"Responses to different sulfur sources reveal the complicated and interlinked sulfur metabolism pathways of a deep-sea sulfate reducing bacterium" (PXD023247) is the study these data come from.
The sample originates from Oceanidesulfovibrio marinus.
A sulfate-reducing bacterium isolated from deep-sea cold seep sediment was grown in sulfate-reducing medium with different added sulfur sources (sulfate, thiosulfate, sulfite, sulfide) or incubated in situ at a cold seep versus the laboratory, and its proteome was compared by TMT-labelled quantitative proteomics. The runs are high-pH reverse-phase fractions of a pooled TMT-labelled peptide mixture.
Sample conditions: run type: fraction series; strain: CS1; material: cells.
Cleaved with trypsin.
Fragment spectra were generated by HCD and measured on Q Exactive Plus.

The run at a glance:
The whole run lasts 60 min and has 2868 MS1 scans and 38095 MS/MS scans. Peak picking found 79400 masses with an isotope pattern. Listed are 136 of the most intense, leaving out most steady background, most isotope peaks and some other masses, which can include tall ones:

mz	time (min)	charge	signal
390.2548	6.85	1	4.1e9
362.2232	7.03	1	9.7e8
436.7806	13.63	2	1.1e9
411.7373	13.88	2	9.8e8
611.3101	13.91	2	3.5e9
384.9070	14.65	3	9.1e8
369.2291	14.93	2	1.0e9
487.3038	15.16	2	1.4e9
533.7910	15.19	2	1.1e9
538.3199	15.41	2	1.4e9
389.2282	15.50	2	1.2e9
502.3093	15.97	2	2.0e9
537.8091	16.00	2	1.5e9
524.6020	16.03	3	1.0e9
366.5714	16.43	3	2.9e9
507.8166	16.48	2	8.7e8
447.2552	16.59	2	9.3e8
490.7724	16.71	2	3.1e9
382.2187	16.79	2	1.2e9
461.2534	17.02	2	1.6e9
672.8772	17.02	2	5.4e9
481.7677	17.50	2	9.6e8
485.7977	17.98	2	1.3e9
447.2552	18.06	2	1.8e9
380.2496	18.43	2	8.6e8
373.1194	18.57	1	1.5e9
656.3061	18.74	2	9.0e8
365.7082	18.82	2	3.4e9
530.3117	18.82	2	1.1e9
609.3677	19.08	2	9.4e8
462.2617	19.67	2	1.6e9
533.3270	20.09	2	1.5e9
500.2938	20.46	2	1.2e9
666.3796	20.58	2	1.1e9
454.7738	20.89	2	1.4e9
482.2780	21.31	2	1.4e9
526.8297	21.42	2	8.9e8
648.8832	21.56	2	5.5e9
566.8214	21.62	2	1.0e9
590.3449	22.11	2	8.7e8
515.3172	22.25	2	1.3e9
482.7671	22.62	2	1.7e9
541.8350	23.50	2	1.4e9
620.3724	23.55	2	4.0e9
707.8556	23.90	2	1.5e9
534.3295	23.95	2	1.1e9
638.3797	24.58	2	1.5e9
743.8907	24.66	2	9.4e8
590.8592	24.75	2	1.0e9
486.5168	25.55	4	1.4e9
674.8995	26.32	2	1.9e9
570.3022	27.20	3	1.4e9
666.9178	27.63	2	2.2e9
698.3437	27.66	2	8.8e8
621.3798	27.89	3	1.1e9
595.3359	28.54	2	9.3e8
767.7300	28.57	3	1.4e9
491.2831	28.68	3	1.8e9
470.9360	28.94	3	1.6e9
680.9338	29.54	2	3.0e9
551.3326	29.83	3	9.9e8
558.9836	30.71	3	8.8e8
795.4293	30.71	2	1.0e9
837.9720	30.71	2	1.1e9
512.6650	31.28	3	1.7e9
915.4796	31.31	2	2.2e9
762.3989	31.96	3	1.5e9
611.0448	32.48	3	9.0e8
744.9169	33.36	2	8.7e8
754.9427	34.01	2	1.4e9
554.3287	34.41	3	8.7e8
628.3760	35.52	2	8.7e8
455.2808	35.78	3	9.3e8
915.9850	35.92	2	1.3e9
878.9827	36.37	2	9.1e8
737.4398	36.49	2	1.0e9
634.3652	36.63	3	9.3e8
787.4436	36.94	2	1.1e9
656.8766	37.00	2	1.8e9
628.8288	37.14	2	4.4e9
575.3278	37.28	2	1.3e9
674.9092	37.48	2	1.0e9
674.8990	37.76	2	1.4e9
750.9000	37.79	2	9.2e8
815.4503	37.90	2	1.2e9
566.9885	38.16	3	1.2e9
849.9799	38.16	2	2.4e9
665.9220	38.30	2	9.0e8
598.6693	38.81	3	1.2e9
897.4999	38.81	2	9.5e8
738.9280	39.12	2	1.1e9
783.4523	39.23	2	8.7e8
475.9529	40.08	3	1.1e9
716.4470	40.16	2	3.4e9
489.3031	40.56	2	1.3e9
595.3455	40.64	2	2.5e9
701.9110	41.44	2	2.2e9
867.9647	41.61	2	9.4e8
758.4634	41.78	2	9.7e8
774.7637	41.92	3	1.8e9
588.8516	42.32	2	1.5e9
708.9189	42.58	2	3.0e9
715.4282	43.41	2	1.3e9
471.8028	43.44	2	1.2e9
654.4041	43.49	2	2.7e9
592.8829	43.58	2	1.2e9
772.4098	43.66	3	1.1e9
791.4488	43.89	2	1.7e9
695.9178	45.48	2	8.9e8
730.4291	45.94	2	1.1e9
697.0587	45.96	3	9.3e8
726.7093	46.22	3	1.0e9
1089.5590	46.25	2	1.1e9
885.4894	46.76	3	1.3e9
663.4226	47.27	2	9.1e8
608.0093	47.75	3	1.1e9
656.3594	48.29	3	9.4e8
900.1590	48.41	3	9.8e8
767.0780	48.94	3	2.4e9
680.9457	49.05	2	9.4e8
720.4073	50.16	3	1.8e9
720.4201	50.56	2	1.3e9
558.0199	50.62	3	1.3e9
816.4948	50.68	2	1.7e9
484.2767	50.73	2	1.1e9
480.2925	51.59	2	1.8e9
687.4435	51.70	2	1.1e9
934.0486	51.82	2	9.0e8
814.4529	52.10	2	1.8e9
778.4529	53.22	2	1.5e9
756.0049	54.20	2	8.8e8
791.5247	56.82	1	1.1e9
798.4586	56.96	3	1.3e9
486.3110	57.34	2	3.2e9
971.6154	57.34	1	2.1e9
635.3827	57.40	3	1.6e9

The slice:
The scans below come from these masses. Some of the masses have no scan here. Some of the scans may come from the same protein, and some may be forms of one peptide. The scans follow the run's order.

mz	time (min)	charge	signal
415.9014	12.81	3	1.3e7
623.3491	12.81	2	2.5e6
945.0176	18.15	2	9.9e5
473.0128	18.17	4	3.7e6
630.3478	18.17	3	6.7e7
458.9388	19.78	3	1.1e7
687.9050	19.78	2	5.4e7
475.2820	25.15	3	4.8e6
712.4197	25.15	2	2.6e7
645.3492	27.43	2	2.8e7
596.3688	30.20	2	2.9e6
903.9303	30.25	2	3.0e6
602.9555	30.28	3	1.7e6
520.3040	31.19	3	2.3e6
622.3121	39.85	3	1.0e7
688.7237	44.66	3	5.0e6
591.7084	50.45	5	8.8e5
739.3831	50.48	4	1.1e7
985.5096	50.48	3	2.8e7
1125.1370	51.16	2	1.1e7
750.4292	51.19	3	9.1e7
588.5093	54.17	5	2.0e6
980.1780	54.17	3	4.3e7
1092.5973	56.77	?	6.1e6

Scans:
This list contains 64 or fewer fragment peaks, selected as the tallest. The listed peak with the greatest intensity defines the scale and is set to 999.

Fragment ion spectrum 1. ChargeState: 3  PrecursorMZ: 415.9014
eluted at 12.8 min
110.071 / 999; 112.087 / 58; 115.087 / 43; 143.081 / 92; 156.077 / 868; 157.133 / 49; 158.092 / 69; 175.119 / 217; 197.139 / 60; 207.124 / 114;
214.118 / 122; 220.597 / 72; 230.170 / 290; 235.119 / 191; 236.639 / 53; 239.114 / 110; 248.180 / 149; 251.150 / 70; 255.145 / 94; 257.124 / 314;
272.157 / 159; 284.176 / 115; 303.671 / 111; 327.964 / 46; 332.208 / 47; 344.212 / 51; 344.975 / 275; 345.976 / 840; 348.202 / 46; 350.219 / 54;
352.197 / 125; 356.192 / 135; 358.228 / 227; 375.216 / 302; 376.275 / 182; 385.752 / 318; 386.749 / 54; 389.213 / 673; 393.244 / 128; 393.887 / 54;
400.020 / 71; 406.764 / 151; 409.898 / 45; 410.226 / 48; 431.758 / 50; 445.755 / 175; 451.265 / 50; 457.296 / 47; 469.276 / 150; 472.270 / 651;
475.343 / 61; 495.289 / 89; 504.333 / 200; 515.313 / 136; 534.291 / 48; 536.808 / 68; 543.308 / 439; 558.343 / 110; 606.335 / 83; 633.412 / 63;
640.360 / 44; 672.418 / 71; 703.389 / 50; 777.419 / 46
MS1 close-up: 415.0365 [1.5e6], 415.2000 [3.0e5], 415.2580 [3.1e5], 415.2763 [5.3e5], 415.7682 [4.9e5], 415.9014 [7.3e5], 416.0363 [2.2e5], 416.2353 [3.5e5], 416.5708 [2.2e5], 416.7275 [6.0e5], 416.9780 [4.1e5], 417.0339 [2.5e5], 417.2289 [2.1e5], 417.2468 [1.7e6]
Sequence: (+229.16)-QNAPHLVTH [99%]
Assignments: y1 = 156.077, y2 = 257.124, y3 = 356.192, y4 = 469.276, y5 = 606.335, y5^2+ = 303.671, y6 = 703.389, y6^2+ = 352.197, b1 = 358.228, b2 = 472.270, b3 = 543.308, b4 = 640.360, b5 = 777.419, b5^2+ = 389.213, b6^2+ = 445.755, b7^2+ = 495.289, y2-H2O = 239.114, y4-H2O = 451.265, b8-H2O^2+ = 536.808, a3 = 515.313, p-H2O^3+ = 409.898, p-NH3^3+ = 410.226, internal-PH-CO = 207.124, internal-PH = 235.119, internal-HL = 251.150, internal-PHL = 348.202, internal-HLV = 350.219, imm(H) = 110.071, tag ion = 230.170

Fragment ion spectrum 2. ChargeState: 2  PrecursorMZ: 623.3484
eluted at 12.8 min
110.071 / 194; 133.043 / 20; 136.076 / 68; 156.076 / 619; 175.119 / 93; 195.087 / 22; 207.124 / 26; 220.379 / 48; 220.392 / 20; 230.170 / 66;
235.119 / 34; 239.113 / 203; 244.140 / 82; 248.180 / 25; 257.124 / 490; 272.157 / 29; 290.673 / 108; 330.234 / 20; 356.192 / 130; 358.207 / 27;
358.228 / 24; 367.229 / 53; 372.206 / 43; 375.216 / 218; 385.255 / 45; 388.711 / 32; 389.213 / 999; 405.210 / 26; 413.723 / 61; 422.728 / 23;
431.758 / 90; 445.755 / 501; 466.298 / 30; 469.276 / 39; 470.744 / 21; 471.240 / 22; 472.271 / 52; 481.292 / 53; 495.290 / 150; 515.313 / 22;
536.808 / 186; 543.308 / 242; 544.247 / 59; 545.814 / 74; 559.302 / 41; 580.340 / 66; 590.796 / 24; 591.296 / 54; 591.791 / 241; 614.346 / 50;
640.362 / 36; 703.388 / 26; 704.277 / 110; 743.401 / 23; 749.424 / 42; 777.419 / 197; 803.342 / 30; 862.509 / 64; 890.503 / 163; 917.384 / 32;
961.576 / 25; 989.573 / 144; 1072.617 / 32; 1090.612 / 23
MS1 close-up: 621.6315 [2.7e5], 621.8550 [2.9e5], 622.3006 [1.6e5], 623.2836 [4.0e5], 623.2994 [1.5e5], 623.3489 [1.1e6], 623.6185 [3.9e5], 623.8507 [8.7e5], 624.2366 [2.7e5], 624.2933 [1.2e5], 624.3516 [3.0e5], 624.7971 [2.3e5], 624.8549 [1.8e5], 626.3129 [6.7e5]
The same neutral mass as scan 1, at another charge and at about the same time. The peaks in common include scan 1's b5^2+, b6^2+, b7^2+, y1, y2, y3, y4 and y6.
Sequence: (+229.16)-QNAPHLVTH [99%]
Assignments: y1 = 156.076, y2 = 257.124, y3 = 356.192, y4 = 469.276, y6 = 703.388, b1 = 358.228, b2 = 472.271, b3 = 543.308, b4 = 640.362, b5 = 777.419, b5^2+ = 389.213, b6 = 890.503, b6^2+ = 445.755, b7 = 989.573, b7^2+ = 495.290, b8 = 1090.612, b8^2+ = 545.814, y2-H2O = 239.113, b8-H2O = 1072.617, b8-H2O^2+ = 536.808, a1 = 330.234, a3 = 515.313, a5 = 749.424, a6 = 862.509, a7 = 961.576, p-H2O^2+ = 614.346, internal-PH-CO = 207.124, internal-PH = 235.119, imm(H) = 110.071, tag ion = 230.170

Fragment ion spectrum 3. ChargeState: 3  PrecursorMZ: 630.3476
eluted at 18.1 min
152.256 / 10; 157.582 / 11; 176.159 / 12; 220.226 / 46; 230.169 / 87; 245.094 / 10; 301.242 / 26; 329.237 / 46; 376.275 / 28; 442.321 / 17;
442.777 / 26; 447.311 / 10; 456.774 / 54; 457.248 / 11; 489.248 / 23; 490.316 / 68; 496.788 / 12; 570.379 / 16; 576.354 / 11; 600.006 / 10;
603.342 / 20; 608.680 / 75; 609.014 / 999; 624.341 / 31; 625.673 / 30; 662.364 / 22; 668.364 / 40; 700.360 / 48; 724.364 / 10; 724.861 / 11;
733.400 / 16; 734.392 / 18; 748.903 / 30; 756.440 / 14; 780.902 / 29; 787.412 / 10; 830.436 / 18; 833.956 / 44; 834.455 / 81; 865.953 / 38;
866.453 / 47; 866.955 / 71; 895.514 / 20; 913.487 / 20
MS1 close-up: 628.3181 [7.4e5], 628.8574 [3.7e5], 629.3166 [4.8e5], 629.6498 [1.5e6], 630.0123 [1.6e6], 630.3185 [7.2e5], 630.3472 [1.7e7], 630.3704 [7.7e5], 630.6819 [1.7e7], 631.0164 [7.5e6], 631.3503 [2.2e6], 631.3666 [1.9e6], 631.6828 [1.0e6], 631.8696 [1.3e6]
Sequence: (+229.16)-VLQGERPM(+15.99)AGDNK(+229.16) [98%]
Assignments: y1 = 376.275, y2 = 490.316, y4 = 662.364, y5 = 733.400, y7^2+ = 489.248, y11^2+ = 724.364, y12^2+ = 780.902, b1 = 329.237, b2 = 442.321, b3 = 570.379, b5 = 756.440, b6^2+ = 456.774, b11^2+ = 700.360, y7-CH4SO = 913.487, y7-CH4SO^2+ = 457.248, y12-CH4SO^2+ = 748.903, b6-NH3 = 895.514, b7-NH3^2+ = 496.788, a1 = 301.242, p-CH4SO^3+ = 609.014, p-H2O^3+ = 624.341, tag ion = 230.169, y11^2+ iso1 = 724.861

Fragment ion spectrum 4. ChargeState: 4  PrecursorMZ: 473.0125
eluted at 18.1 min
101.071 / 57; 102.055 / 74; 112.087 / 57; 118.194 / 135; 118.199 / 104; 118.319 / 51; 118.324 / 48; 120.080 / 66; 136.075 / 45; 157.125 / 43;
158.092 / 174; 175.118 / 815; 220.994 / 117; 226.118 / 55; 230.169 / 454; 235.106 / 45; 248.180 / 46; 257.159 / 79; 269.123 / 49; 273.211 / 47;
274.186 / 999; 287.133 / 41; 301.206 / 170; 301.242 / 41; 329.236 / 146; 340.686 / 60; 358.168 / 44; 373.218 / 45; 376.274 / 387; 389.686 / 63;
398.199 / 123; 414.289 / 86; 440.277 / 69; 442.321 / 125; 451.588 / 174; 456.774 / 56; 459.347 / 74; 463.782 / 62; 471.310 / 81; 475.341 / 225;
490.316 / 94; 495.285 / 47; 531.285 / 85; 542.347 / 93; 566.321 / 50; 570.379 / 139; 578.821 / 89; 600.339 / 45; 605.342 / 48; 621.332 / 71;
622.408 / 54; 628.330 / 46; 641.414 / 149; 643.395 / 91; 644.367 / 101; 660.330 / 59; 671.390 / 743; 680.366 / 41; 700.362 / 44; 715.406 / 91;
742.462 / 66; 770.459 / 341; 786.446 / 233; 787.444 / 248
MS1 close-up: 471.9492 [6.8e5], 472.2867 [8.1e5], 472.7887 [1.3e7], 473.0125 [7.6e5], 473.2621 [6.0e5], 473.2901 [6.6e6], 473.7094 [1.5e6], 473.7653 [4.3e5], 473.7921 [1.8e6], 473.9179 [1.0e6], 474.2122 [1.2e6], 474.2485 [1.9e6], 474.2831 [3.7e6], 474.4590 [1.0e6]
Same neutral mass as scan 3, in a different charge state and at about the same time. Shared peaks include that scan's b1, b2, b3, b6^2+, b11^2+, y1 and y2.
Sequence: (+229.16)-VLQGERPM(+15.99)AGDNK(+229.16) [98%]
Assignments: y1 = 376.274, y2 = 490.316, y3 = 605.342, y10^2+ = 660.330, b1 = 329.236, b2 = 442.321, b3 = 570.379, b6^2+ = 456.774, b8^2+ = 578.821, b11^2+ = 700.362, y10-CH4SO^2+ = 628.330, a1 = 301.242, imm(Q) = 101.071, imm(E) = 102.055, imm(R-NH3) = 112.087, tag ion = 230.169

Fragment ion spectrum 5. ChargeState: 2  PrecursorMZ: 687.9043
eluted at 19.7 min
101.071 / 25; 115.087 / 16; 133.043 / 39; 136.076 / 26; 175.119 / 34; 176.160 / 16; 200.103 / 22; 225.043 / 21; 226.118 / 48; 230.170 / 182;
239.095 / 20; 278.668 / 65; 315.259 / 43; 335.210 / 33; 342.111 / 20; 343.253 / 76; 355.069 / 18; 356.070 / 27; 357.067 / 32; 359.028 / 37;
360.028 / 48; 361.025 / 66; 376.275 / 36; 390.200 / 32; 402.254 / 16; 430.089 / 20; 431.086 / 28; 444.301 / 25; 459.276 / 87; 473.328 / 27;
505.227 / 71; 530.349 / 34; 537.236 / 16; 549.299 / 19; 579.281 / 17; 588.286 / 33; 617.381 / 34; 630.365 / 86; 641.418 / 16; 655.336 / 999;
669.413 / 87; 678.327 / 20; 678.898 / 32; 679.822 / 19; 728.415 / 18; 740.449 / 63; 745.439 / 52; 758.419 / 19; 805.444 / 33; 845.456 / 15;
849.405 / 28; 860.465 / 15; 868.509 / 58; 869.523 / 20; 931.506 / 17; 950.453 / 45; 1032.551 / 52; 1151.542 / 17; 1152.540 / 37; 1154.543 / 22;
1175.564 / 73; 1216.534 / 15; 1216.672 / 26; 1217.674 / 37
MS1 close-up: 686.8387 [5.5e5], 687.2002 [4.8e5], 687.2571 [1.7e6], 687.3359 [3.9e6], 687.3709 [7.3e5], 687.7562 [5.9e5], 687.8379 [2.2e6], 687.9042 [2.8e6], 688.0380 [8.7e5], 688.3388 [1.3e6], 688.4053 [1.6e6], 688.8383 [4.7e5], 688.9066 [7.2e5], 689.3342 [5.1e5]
Sequence: (+229.16)-ITADQSGPK(+229.16) [99%]
Assignments: y1 = 376.275, y2 = 473.328, y3 = 530.349, y4 = 617.381, y5 = 745.439, y6 = 860.465, y7 = 931.506, y8 = 1032.551, b1 = 343.253, b2 = 444.301, b4 = 630.365, b5 = 758.419, b6 = 845.456, y5-NH3 = 728.415, a1 = 315.259, p-H2O^2+ = 678.898, imm(Q) = 101.071, tag ion = 230.170

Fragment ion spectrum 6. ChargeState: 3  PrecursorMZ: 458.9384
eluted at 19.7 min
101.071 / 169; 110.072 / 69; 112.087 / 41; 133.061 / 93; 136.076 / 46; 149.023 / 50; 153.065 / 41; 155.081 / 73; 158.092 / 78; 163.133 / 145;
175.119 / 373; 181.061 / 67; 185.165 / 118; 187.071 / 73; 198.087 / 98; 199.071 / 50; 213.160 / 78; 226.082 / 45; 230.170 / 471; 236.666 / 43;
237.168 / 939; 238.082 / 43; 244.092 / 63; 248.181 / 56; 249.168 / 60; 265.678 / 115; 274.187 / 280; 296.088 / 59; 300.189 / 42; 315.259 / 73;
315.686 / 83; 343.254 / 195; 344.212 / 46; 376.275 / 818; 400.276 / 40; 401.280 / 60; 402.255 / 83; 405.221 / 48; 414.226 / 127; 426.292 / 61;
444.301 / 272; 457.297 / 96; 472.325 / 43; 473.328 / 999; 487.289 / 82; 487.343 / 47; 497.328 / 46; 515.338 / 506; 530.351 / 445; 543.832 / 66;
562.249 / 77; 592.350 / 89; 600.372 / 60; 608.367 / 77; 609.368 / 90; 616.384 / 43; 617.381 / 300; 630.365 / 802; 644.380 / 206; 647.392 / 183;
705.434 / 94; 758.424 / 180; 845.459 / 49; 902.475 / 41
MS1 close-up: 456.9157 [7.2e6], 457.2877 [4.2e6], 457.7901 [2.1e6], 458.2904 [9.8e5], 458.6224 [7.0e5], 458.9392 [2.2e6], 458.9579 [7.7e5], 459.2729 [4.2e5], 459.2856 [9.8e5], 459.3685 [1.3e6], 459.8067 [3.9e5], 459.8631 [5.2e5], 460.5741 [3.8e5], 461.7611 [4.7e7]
Same neutral mass as scan 5, in a different charge state and at about the same time. Shared peaks include that scan's b2, b4, b5, b6, y1, y2, y3 and y4.
Sequence: (+229.16)-ITADQSGPK(+229.16) [99%]
Assignments: y1 = 376.275, y2 = 473.328, y2^2+ = 237.168, y3 = 530.351, y3^2+ = 265.678, y4 = 617.381, b1 = 343.254, b2 = 444.301, b3 = 515.338, b4 = 630.365, b5 = 758.424, b6 = 845.459, b7 = 902.475, y4-H2O^2+ = 300.189, b2-H2O = 426.292, b3-H2O = 497.328, a1 = 315.259, a3 = 487.343, internal-GP = 155.081, internal-AD = 187.071, internal-DQ = 244.092, imm(Q) = 101.071, tag ion = 230.170

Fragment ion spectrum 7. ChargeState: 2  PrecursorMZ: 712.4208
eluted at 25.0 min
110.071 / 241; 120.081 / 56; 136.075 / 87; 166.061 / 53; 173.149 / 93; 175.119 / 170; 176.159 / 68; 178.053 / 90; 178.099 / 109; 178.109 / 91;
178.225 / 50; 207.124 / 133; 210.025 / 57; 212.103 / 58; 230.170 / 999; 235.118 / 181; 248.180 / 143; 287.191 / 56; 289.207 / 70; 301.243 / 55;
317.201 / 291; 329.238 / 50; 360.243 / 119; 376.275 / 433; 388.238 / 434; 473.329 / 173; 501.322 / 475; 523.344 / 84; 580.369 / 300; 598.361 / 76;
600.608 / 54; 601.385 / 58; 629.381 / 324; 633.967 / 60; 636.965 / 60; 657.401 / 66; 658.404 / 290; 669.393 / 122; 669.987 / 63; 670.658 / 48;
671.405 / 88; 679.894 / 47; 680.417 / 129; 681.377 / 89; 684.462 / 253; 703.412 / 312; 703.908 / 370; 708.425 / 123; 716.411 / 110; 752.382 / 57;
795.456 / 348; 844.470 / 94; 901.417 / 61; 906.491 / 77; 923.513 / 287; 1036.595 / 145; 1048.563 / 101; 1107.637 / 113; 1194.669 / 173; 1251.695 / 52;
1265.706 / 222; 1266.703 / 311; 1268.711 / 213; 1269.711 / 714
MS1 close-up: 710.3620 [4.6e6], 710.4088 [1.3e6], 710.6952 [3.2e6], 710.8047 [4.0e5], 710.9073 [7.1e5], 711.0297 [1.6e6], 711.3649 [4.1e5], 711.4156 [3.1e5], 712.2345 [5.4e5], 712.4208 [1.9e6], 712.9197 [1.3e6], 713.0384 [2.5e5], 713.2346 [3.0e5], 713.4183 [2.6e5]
Sequence: (+229.16)-SAIQSQGFK(+229.16) [99%]
Assignments: y1 = 376.275, y2 = 523.344, y3 = 580.369, y4 = 708.425, y5 = 795.456, y6 = 923.513, y7 = 1036.595, y8 = 1107.637, b1 = 317.201, b2 = 388.238, b3 = 501.322, b4 = 629.381, b5 = 716.411, b6 = 844.470, b8 = 1048.563, y6-NH3 = 906.491, a1 = 289.207, a2 = 360.243, a3 = 473.329, a4 = 601.385, p-H2O^2+ = 703.412, p-NH3^2+ = 703.908, imm(F) = 120.081, tag ion = 230.170

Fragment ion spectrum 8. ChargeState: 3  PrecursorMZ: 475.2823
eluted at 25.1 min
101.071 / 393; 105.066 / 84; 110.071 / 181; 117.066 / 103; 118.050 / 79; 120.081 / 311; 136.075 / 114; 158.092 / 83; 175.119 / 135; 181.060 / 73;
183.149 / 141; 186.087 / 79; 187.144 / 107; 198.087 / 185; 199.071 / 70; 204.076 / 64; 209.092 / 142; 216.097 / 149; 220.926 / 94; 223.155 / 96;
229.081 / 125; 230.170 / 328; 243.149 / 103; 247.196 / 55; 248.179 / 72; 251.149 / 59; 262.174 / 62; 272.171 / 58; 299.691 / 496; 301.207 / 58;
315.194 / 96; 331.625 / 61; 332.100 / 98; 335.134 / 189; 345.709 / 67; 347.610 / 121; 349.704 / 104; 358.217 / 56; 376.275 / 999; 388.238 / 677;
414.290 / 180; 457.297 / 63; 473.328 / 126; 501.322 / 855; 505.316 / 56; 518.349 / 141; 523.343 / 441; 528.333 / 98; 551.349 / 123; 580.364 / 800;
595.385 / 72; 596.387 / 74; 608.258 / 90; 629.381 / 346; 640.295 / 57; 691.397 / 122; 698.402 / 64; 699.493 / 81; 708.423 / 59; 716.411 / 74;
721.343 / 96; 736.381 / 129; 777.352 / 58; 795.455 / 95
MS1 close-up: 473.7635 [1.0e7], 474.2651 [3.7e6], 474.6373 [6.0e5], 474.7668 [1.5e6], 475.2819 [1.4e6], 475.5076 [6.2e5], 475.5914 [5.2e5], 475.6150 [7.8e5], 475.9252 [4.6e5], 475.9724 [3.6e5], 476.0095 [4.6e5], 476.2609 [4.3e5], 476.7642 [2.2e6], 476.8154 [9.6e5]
Same neutral mass as scan 7, at another charge and at about the same time. Shared peaks include scan 7's b3, b4, b5, y1, y2, y3, y4 and y5.
Sequence: (+229.16)-SAIQSQGFK(+229.16) [99%]
Assignments: y1 = 376.275, y2 = 523.343, y2^2+ = 262.174, y3 = 580.364, y4 = 708.423, y5 = 795.455, b2 = 388.238, b3 = 501.322, b4 = 629.381, b5 = 716.411, y4-NH3 = 691.397, b5-H2O = 698.402, a3 = 473.328, internal-QG-CO = 158.092, internal-QG = 186.087, internal-QS-H2O = 198.087, internal-QS = 216.097, imm(Q) = 101.071, imm(F) = 120.081, tag ion = 230.170

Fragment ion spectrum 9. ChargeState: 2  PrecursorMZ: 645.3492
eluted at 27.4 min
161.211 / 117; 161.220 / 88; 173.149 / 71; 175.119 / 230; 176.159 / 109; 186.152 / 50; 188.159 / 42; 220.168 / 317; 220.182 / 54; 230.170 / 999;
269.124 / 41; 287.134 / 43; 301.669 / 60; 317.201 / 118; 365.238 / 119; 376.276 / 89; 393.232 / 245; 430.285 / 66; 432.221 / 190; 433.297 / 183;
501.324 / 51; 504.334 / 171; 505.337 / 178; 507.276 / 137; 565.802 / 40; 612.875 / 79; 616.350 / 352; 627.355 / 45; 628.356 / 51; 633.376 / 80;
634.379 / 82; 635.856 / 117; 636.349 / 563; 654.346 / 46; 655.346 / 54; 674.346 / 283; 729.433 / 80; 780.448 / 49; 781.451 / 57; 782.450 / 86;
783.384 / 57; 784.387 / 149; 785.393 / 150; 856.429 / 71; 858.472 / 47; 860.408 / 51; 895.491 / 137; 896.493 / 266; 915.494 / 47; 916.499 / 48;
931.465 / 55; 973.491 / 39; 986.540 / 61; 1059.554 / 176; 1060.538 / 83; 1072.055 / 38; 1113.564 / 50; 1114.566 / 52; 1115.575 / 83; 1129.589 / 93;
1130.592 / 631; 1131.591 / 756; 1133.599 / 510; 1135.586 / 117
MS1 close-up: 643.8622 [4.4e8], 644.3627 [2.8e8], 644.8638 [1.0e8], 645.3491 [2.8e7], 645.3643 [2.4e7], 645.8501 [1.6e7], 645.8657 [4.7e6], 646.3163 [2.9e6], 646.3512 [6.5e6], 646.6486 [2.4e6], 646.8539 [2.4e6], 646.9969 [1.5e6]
Sequence: (+229.16)-SIADLEGAER [99%]
Assignments: y1 = 175.119, y4 = 432.221, y6 = 674.346, y8 = 860.408, y9 = 973.491, b1 = 317.201, b2 = 430.285, b3 = 501.324, b4 = 616.350, b5 = 729.433, b6 = 858.472, b7 = 915.494, b8 = 986.540, b9 = 1115.575, y2-NH3 = 287.134, p-H2O^2+ = 636.349, tag ion = 230.170, b7 iso1 = 916.499

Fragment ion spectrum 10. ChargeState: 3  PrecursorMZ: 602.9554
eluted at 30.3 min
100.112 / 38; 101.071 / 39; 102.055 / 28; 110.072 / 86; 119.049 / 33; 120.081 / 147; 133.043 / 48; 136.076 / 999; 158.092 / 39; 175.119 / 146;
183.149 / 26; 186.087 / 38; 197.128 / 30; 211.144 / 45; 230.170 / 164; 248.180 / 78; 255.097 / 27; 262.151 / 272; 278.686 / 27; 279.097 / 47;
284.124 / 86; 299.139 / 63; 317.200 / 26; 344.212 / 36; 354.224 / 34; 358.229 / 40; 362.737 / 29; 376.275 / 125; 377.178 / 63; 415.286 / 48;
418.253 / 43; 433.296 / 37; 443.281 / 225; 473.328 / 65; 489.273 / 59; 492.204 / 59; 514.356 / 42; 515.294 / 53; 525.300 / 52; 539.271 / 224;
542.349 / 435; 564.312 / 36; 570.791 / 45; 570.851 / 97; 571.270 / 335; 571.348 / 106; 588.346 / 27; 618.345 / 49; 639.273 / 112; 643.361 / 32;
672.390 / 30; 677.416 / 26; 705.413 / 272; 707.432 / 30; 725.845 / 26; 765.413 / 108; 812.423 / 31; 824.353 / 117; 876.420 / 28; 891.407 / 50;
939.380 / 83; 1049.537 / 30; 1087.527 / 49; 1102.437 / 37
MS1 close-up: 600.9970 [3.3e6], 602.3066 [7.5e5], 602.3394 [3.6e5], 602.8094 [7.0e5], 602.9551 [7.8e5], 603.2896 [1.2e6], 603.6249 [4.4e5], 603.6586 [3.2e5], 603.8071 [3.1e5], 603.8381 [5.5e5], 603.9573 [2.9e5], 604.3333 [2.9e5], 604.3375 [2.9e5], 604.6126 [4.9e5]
Sequence: (+229.16)-GGVVYYDGQFDDSR [99%]
Assignments: y1 = 175.119, y2 = 262.151, y3 = 377.178, y4 = 492.204, y5 = 639.273, y7 = 824.353, y8 = 939.380, y9 = 1102.437, b2 = 344.212, b3 = 443.281, b4 = 542.349, b5 = 705.413, y1-NH3 = 158.092, a3 = 415.286, a4 = 514.356, a5 = 677.416, internal-GQ = 186.087, internal-YD = 279.097, imm(Q) = 101.071, imm(F) = 120.081, imm(Y) = 136.076, tag ion = 230.170

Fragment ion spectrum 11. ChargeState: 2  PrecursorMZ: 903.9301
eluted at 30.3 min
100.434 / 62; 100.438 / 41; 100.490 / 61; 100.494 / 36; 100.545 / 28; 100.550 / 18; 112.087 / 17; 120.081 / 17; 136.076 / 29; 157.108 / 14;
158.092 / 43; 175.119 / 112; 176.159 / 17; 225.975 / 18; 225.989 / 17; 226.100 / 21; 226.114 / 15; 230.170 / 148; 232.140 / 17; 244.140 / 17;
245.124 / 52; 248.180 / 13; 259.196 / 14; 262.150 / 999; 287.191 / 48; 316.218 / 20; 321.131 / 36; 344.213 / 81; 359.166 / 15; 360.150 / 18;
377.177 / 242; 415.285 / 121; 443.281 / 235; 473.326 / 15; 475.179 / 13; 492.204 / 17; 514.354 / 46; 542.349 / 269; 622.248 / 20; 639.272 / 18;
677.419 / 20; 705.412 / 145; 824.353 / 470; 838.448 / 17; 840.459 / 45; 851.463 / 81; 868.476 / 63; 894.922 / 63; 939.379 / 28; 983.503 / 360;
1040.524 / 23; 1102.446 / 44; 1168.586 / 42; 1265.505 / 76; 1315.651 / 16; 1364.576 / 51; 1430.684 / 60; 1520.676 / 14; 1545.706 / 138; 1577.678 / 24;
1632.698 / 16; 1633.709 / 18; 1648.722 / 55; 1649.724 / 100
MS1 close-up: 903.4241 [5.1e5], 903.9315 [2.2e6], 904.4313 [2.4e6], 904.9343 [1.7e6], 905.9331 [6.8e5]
The same neutral mass as scan 10, in a different charge state and at about the same time. The peaks in common include that scan's y1, y2, y3, y4, y5, y7, y8 and y9.
Sequence: (+229.16)-GGVVYYDGQFDDSR [99%]
Assignments: y1 = 175.119, y2 = 262.150, y3 = 377.177, y4 = 492.204, y5 = 639.272, y7 = 824.353, y8 = 939.379, y9 = 1102.446, y10 = 1265.505, y11 = 1364.576, y13 = 1520.676, b1 = 287.191, b2 = 344.213, b3 = 443.281, b4 = 542.349, b5 = 705.412, b6 = 868.476, b7 = 983.503, b8 = 1040.524, b9 = 1168.586, b10 = 1315.651, b11 = 1430.684, b12 = 1545.706, y1-H2O = 157.108, y1-NH3 = 158.092, y2-H2O = 244.140, y2-NH3 = 245.124, y3-H2O = 359.166, y3-NH3 = 360.150, y4-NH3 = 475.179, y5-NH3 = 622.248, a1 = 259.196, a2 = 316.218, a3 = 415.285, a4 = 514.354, a5 = 677.419, p-H2O^2+ = 894.922, imm(R-NH3) = 112.087, imm(F) = 120.081, imm(Y) = 136.076, tag ion = 230.170

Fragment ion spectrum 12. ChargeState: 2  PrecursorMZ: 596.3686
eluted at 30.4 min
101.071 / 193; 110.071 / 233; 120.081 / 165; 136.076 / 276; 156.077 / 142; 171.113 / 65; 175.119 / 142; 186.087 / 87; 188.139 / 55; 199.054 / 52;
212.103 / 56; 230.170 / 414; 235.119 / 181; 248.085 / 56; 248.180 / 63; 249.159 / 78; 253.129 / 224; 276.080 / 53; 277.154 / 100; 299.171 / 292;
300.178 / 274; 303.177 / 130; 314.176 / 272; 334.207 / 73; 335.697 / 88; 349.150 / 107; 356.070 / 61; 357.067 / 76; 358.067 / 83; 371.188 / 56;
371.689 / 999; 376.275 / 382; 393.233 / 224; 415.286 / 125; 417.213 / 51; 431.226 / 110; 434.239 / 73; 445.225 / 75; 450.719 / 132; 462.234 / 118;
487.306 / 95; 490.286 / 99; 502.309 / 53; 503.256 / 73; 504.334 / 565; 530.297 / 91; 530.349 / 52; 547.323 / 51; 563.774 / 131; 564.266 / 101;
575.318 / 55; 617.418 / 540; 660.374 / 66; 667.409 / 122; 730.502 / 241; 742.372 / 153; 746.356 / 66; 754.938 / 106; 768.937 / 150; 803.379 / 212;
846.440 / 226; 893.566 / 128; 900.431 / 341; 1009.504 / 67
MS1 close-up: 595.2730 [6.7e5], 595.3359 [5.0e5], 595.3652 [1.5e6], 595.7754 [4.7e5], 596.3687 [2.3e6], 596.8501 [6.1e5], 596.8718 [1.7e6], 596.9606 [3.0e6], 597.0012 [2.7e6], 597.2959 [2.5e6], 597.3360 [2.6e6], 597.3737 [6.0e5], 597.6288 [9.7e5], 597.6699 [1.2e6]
Sequence: LGQYLIQK(+229.16) [99%]
Assignments: y1 = 376.275, y2 = 504.334, y3 = 617.418, y4 = 730.502, y5 = 893.566, b2 = 171.113, b3 = 299.171, b4 = 462.234, b5 = 575.318, y2-NH3 = 487.306, a4 = 434.239, a5 = 547.323, internal-GQY = 349.150, imm(Q) = 101.071, imm(Y) = 136.076, tag ion = 230.170

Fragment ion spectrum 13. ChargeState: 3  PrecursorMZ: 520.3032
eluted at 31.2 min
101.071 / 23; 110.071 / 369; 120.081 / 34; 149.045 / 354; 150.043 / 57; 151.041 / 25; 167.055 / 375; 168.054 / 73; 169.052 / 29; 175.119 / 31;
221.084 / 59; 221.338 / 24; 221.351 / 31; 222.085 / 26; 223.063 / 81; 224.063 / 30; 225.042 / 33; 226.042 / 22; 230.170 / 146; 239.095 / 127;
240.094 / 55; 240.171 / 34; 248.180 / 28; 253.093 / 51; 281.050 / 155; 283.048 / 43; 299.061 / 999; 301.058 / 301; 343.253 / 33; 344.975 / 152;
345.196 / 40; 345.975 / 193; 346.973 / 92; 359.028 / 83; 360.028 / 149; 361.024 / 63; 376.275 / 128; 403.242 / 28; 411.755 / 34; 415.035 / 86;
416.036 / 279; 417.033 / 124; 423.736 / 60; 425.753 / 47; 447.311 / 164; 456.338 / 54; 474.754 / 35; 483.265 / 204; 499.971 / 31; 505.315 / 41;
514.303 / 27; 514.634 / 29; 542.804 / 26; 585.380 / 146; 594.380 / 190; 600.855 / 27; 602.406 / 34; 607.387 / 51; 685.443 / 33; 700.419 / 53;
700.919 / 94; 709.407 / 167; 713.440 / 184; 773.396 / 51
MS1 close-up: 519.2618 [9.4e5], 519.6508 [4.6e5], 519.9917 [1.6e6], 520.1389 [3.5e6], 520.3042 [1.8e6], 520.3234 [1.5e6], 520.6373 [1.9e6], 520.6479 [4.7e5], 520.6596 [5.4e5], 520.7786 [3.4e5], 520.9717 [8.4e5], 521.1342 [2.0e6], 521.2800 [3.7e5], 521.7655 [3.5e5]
Sequence: (+229.16)-LLEQHDFAK(+229.16) [99%]
Assignments: y1 = 376.275, y2 = 447.311, y3 = 594.380, y4 = 709.407, y5^2+ = 423.736, b1 = 343.253, b2 = 456.338, b3 = 585.380, b4 = 713.440, b5^2+ = 425.753, b6^2+ = 483.265, b6-NH3^2+ = 474.754, a4 = 685.443, p-H2O^3+ = 514.303, p-NH3^3+ = 514.634, imm(Q) = 101.071, imm(H) = 110.071, imm(F) = 120.081, tag ion = 230.170

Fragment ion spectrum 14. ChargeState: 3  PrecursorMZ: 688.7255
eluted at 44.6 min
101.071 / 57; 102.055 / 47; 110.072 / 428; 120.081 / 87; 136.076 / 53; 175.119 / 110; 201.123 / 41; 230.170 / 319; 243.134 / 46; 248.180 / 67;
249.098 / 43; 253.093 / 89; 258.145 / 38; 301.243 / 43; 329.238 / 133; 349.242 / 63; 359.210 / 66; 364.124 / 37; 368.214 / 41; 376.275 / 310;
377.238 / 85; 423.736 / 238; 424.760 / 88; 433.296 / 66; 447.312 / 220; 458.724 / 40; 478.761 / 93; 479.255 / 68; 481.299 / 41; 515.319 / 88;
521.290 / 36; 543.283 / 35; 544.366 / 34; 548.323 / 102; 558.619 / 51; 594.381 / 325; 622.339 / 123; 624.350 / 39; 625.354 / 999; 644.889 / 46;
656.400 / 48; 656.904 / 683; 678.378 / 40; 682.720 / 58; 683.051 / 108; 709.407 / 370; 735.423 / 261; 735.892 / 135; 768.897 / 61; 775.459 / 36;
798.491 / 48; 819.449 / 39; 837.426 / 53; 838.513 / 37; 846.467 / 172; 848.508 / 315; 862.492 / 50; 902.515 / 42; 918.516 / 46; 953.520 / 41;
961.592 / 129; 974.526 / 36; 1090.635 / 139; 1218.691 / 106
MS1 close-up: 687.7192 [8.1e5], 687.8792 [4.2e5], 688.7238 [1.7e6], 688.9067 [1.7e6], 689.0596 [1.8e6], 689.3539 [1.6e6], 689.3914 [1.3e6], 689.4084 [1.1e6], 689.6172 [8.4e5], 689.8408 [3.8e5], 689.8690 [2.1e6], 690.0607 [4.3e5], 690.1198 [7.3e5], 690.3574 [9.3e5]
Compared with scan 13, the neutral mass is about 505.27 Da heavier. Shared peaks include that scan's y1, y2, y3, y4 and y5^2+. Shifted by that mass, divided by the ion's charge: scan 13's b1 to 848.508 (b6 here), b2 to 961.592 (b7 here), b3 to 1090.635 (b8 here), b4 to 1218.691 (b9 here), b5^2+ to 678.378 (b10^2+ here).
Sequence: (+229.16)-GYATLLLEQHDFAK(+229.16) [99%]
Assignments: y1 = 376.275, y2 = 447.312, y3 = 594.381, y4 = 709.407, y5 = 846.467, y5^2+ = 423.736, y6 = 974.526, b3 = 521.290, b4 = 622.339, b5 = 735.423, b6 = 848.508, b7 = 961.592, b8 = 1090.635, b9 = 1218.691, b10^2+ = 678.378, b11^2+ = 735.892, y6-H2O^2+ = 478.761, y6-NH3^2+ = 479.255, y7-H2O^2+ = 543.283, p-H2O^3+ = 682.720, p-NH3^3+ = 683.051, internal-LE = 243.134, internal-HD = 253.093, imm(Q) = 101.071, imm(E) = 102.055, imm(H) = 110.072, imm(F) = 120.081, imm(Y) = 136.076, tag ion = 230.170

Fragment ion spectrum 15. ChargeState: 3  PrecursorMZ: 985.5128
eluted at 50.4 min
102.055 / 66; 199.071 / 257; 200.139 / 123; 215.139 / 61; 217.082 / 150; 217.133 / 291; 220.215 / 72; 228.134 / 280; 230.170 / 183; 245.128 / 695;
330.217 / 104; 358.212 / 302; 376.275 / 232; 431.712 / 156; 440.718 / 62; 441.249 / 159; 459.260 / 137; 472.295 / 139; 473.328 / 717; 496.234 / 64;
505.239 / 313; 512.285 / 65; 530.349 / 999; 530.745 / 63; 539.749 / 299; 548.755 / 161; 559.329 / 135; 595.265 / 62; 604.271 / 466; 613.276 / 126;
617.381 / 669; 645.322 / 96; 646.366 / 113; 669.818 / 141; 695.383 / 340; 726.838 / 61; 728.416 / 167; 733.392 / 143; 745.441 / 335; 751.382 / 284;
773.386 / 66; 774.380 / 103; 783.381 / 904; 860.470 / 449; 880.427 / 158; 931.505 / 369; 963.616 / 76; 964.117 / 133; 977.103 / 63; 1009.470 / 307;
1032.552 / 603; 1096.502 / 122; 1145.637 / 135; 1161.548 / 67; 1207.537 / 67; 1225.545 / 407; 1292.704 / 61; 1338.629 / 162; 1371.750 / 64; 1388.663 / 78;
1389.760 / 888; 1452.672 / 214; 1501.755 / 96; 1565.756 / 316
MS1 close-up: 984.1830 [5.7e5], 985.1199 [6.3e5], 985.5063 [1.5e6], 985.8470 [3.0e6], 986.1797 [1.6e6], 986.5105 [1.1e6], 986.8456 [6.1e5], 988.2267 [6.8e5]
Relative to scan 5, the neutral mass is about 1579.72 Da heavier. The peaks in common include that scan's y1, y2, y3, y4, y5, y6, y7 and y8.
Sequence: (+229.16)-ELSSSM(+15.99)ESEINLPFITADQSGPK(+229.16) [98%]
Assignments: y1 = 376.275, y2 = 473.328, y3 = 530.349, y4 = 617.381, y5 = 745.441, y6 = 860.470, y7 = 931.505, y8 = 1032.552, y9 = 1145.637, y10 = 1292.704, y11 = 1389.760, y11^2+ = 695.383, b2 = 472.295, b3 = 559.329, b4 = 646.366, b5 = 733.392, b6 = 880.427, b7 = 1009.470, b8 = 1096.502, b9 = 1225.545, b10 = 1338.629, b11 = 1452.672, b12 = 1565.756, y5-NH3 = 728.416, y11-H2O = 1371.750, b9-CH4SO = 1161.548, b9-H2O = 1207.537, b12-CH4SO = 1501.755, internal-ES-H2O = 199.071, internal-IN-CO = 200.139, internal-IT = 215.139, internal-ES = 217.082, internal-PF-CO = 217.133, internal-IN = 228.134, internal-PF = 245.128, internal-LPF = 358.212, internal-PFIT = 459.260, internal-PFITAD = 645.322, imm(E) = 102.055, tag ion = 230.170

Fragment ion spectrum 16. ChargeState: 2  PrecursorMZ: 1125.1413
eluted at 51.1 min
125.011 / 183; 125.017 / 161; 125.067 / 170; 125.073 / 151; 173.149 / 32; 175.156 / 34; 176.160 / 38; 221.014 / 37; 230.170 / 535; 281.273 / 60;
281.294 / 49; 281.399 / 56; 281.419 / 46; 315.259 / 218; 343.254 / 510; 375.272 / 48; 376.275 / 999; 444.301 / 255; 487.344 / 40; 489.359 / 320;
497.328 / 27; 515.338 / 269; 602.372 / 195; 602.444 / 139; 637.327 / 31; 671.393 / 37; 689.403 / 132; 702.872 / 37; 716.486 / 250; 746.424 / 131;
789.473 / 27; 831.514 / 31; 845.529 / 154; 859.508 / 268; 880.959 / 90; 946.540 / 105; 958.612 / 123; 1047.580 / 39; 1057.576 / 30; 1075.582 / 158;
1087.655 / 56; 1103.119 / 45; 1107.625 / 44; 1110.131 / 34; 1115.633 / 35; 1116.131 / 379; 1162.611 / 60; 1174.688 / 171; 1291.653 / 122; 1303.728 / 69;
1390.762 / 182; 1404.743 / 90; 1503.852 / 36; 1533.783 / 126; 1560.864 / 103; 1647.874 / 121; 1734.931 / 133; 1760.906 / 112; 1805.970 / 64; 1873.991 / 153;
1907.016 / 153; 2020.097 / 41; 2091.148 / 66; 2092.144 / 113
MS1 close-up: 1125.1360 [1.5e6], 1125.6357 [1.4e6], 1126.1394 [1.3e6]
Sequence: (+229.16)-ITASSGLSESEIENLIK(+229.16) [99%]
Assignments: y1 = 376.275, y2 = 489.359, y3 = 602.444, y4 = 716.486, y5 = 845.529, y6 = 958.612, y7 = 1087.655, y8 = 1174.688, y9 = 1303.728, y10 = 1390.762, y11 = 1503.852, y12 = 1560.864, y14 = 1734.931, y15 = 1805.970, y16 = 1907.016, b1 = 343.254, b2 = 444.301, b3 = 515.338, b4 = 602.372, b5 = 689.403, b6 = 746.424, b7 = 859.508, b8 = 946.540, b9 = 1075.582, b10 = 1162.611, b11 = 1291.653, b12 = 1404.743, b13 = 1533.783, b15 = 1760.906, b16 = 1873.991, b3-H2O = 497.328, b5-H2O = 671.393, b9-H2O = 1057.576, a1 = 315.259, a3 = 487.344, a7 = 831.514, a9 = 1047.580, p-H2O^2+ = 1116.131, tag ion = 230.170

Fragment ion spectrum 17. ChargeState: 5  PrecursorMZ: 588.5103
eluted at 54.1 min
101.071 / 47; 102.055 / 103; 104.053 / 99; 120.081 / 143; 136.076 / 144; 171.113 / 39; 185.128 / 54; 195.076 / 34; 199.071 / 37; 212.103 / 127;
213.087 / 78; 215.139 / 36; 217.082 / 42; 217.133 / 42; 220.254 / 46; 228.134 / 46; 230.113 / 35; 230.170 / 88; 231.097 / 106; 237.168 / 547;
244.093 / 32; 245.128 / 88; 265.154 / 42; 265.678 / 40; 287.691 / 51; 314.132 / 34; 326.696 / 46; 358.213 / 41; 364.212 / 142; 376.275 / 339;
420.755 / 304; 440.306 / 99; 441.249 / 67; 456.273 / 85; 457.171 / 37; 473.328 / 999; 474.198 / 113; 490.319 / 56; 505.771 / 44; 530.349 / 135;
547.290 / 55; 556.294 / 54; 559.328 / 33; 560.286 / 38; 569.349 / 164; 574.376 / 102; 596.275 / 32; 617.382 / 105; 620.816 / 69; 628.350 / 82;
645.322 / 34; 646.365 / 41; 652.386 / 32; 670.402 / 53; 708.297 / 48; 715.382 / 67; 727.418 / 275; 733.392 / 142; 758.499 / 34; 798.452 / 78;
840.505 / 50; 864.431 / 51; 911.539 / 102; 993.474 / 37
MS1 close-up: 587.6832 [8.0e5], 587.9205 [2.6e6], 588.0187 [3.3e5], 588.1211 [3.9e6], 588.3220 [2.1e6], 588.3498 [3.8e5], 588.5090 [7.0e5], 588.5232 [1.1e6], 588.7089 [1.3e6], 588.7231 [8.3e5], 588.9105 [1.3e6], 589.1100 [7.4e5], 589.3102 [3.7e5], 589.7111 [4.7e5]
Relative to scan 15, the neutral mass is about 16.00 Da lighter. Shared peaks include that scan's b3, b4, b5, y1, y2, y3 and y4. Moved by the same mass: scan 15's b6 to 864.431, b7 to 993.474.
Sequence: (+229.16)-ELSSSMESEINLPFITADQSGPK(+229.16) [90%]
Assignments: y1 = 376.275, y2 = 473.328, y2^2+ = 237.168, y3 = 530.349, y3^2+ = 265.678, y4 = 617.382, b3 = 559.328, b4 = 646.365, b5 = 733.392, b6 = 864.431, b7 = 993.474, b4-H2O = 628.350, b5-H2O = 715.382, internal-ES-H2O = 199.071, internal-IT = 215.139, internal-ES = 217.082, internal-PF-CO = 217.133, internal-IN = 228.134, internal-DQ = 244.093, internal-PF = 245.128, internal-LPF = 358.213, internal-PFITAD = 645.322, imm(Q) = 101.071, imm(E) = 102.055, imm(M) = 104.053, imm(F) = 120.081, tag ion = 230.170

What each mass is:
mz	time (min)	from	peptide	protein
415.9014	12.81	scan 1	(+229.16)-QNAPHLVTH	Glycerol-3-phosphate dehydrogenase/oxidase (A0ABX6NJK8)
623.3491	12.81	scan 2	(+229.16)-QNAPHLVTH	Glycerol-3-phosphate dehydrogenase/oxidase (A0ABX6NJK8)
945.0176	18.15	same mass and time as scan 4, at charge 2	(+229.16)-VLQGERPM(+15.99)AGDNK(+229.16)	dnaK
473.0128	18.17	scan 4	(+229.16)-VLQGERPM(+15.99)AGDNK(+229.16)	dnaK
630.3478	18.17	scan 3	(+229.16)-VLQGERPM(+15.99)AGDNK(+229.16)	dnaK
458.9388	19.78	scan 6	(+229.16)-ITADQSGPK(+229.16)	dnaK
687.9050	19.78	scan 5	(+229.16)-ITADQSGPK(+229.16)	dnaK
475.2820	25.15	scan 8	(+229.16)-SAIQSQGFK(+229.16)	Cold-shock protein (A0A6P1ZIP8)
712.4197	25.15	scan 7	(+229.16)-SAIQSQGFK(+229.16)	Cold-shock protein (A0A6P1ZIP8)
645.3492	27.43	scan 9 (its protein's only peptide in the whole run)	(+229.16)-SIADLEGAER	ATP-binding protein (A0ABX6NI81) (rests on one peptide)
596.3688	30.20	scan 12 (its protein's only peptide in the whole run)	LGQYLIQK(+229.16)	General secretion pathway protein GspE (A0A6P1ZHJ6) (rests on one peptide)
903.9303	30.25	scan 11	(+229.16)-GGVVYYDGQFDDSR	Glycerol-3-phosphate dehydrogenase/oxidase (A0ABX6NJK8)
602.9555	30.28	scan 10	(+229.16)-GGVVYYDGQFDDSR	Glycerol-3-phosphate dehydrogenase/oxidase (A0ABX6NJK8)
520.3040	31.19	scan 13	(+229.16)-LLEQHDFAK(+229.16)	Glycerol-3-phosphate dehydrogenase/oxidase (A0ABX6NJK8)
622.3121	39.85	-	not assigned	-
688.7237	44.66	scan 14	(+229.16)-GYATLLLEQHDFAK(+229.16)	Glycerol-3-phosphate dehydrogenase/oxidase (A0ABX6NJK8)
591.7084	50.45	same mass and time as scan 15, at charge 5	(+229.16)-ELSSSM(+15.99)ESEINLPFITADQSGPK(+229.16)	dnaK
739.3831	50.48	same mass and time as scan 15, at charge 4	(+229.16)-ELSSSM(+15.99)ESEINLPFITADQSGPK(+229.16)	dnaK
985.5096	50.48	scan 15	(+229.16)-ELSSSM(+15.99)ESEINLPFITADQSGPK(+229.16)	dnaK
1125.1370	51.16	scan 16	(+229.16)-ITASSGLSESEIENLIK(+229.16)	dnaK
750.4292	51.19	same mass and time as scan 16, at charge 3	(+229.16)-ITASSGLSESEIENLIK(+229.16)	dnaK
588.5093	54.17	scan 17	(+229.16)-ELSSSMESEINLPFITADQSGPK(+229.16)	dnaK
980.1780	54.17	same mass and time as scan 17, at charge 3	(+229.16)-ELSSSMESEINLPFITADQSGPK(+229.16)	dnaK
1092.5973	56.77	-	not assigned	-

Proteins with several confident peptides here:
- Scans 1, 2, 10, 11, 13 and 14: 4 peptides of Glycerol-3-phosphate dehydrogenase/oxidase (E8L03_18780, A0ABX6NJK8). These scans cover residues 39-52, 89-97 and 154-167 of its 519 residues.
- Scans 3, 4, 5, 6, 15, 16 and 17: 4 peptides of Chaperone protein DnaK (dnaK, A0A6P1ZEN0). These scans cover residues 266-288, 434-446 and 495-511 of its 638 residues.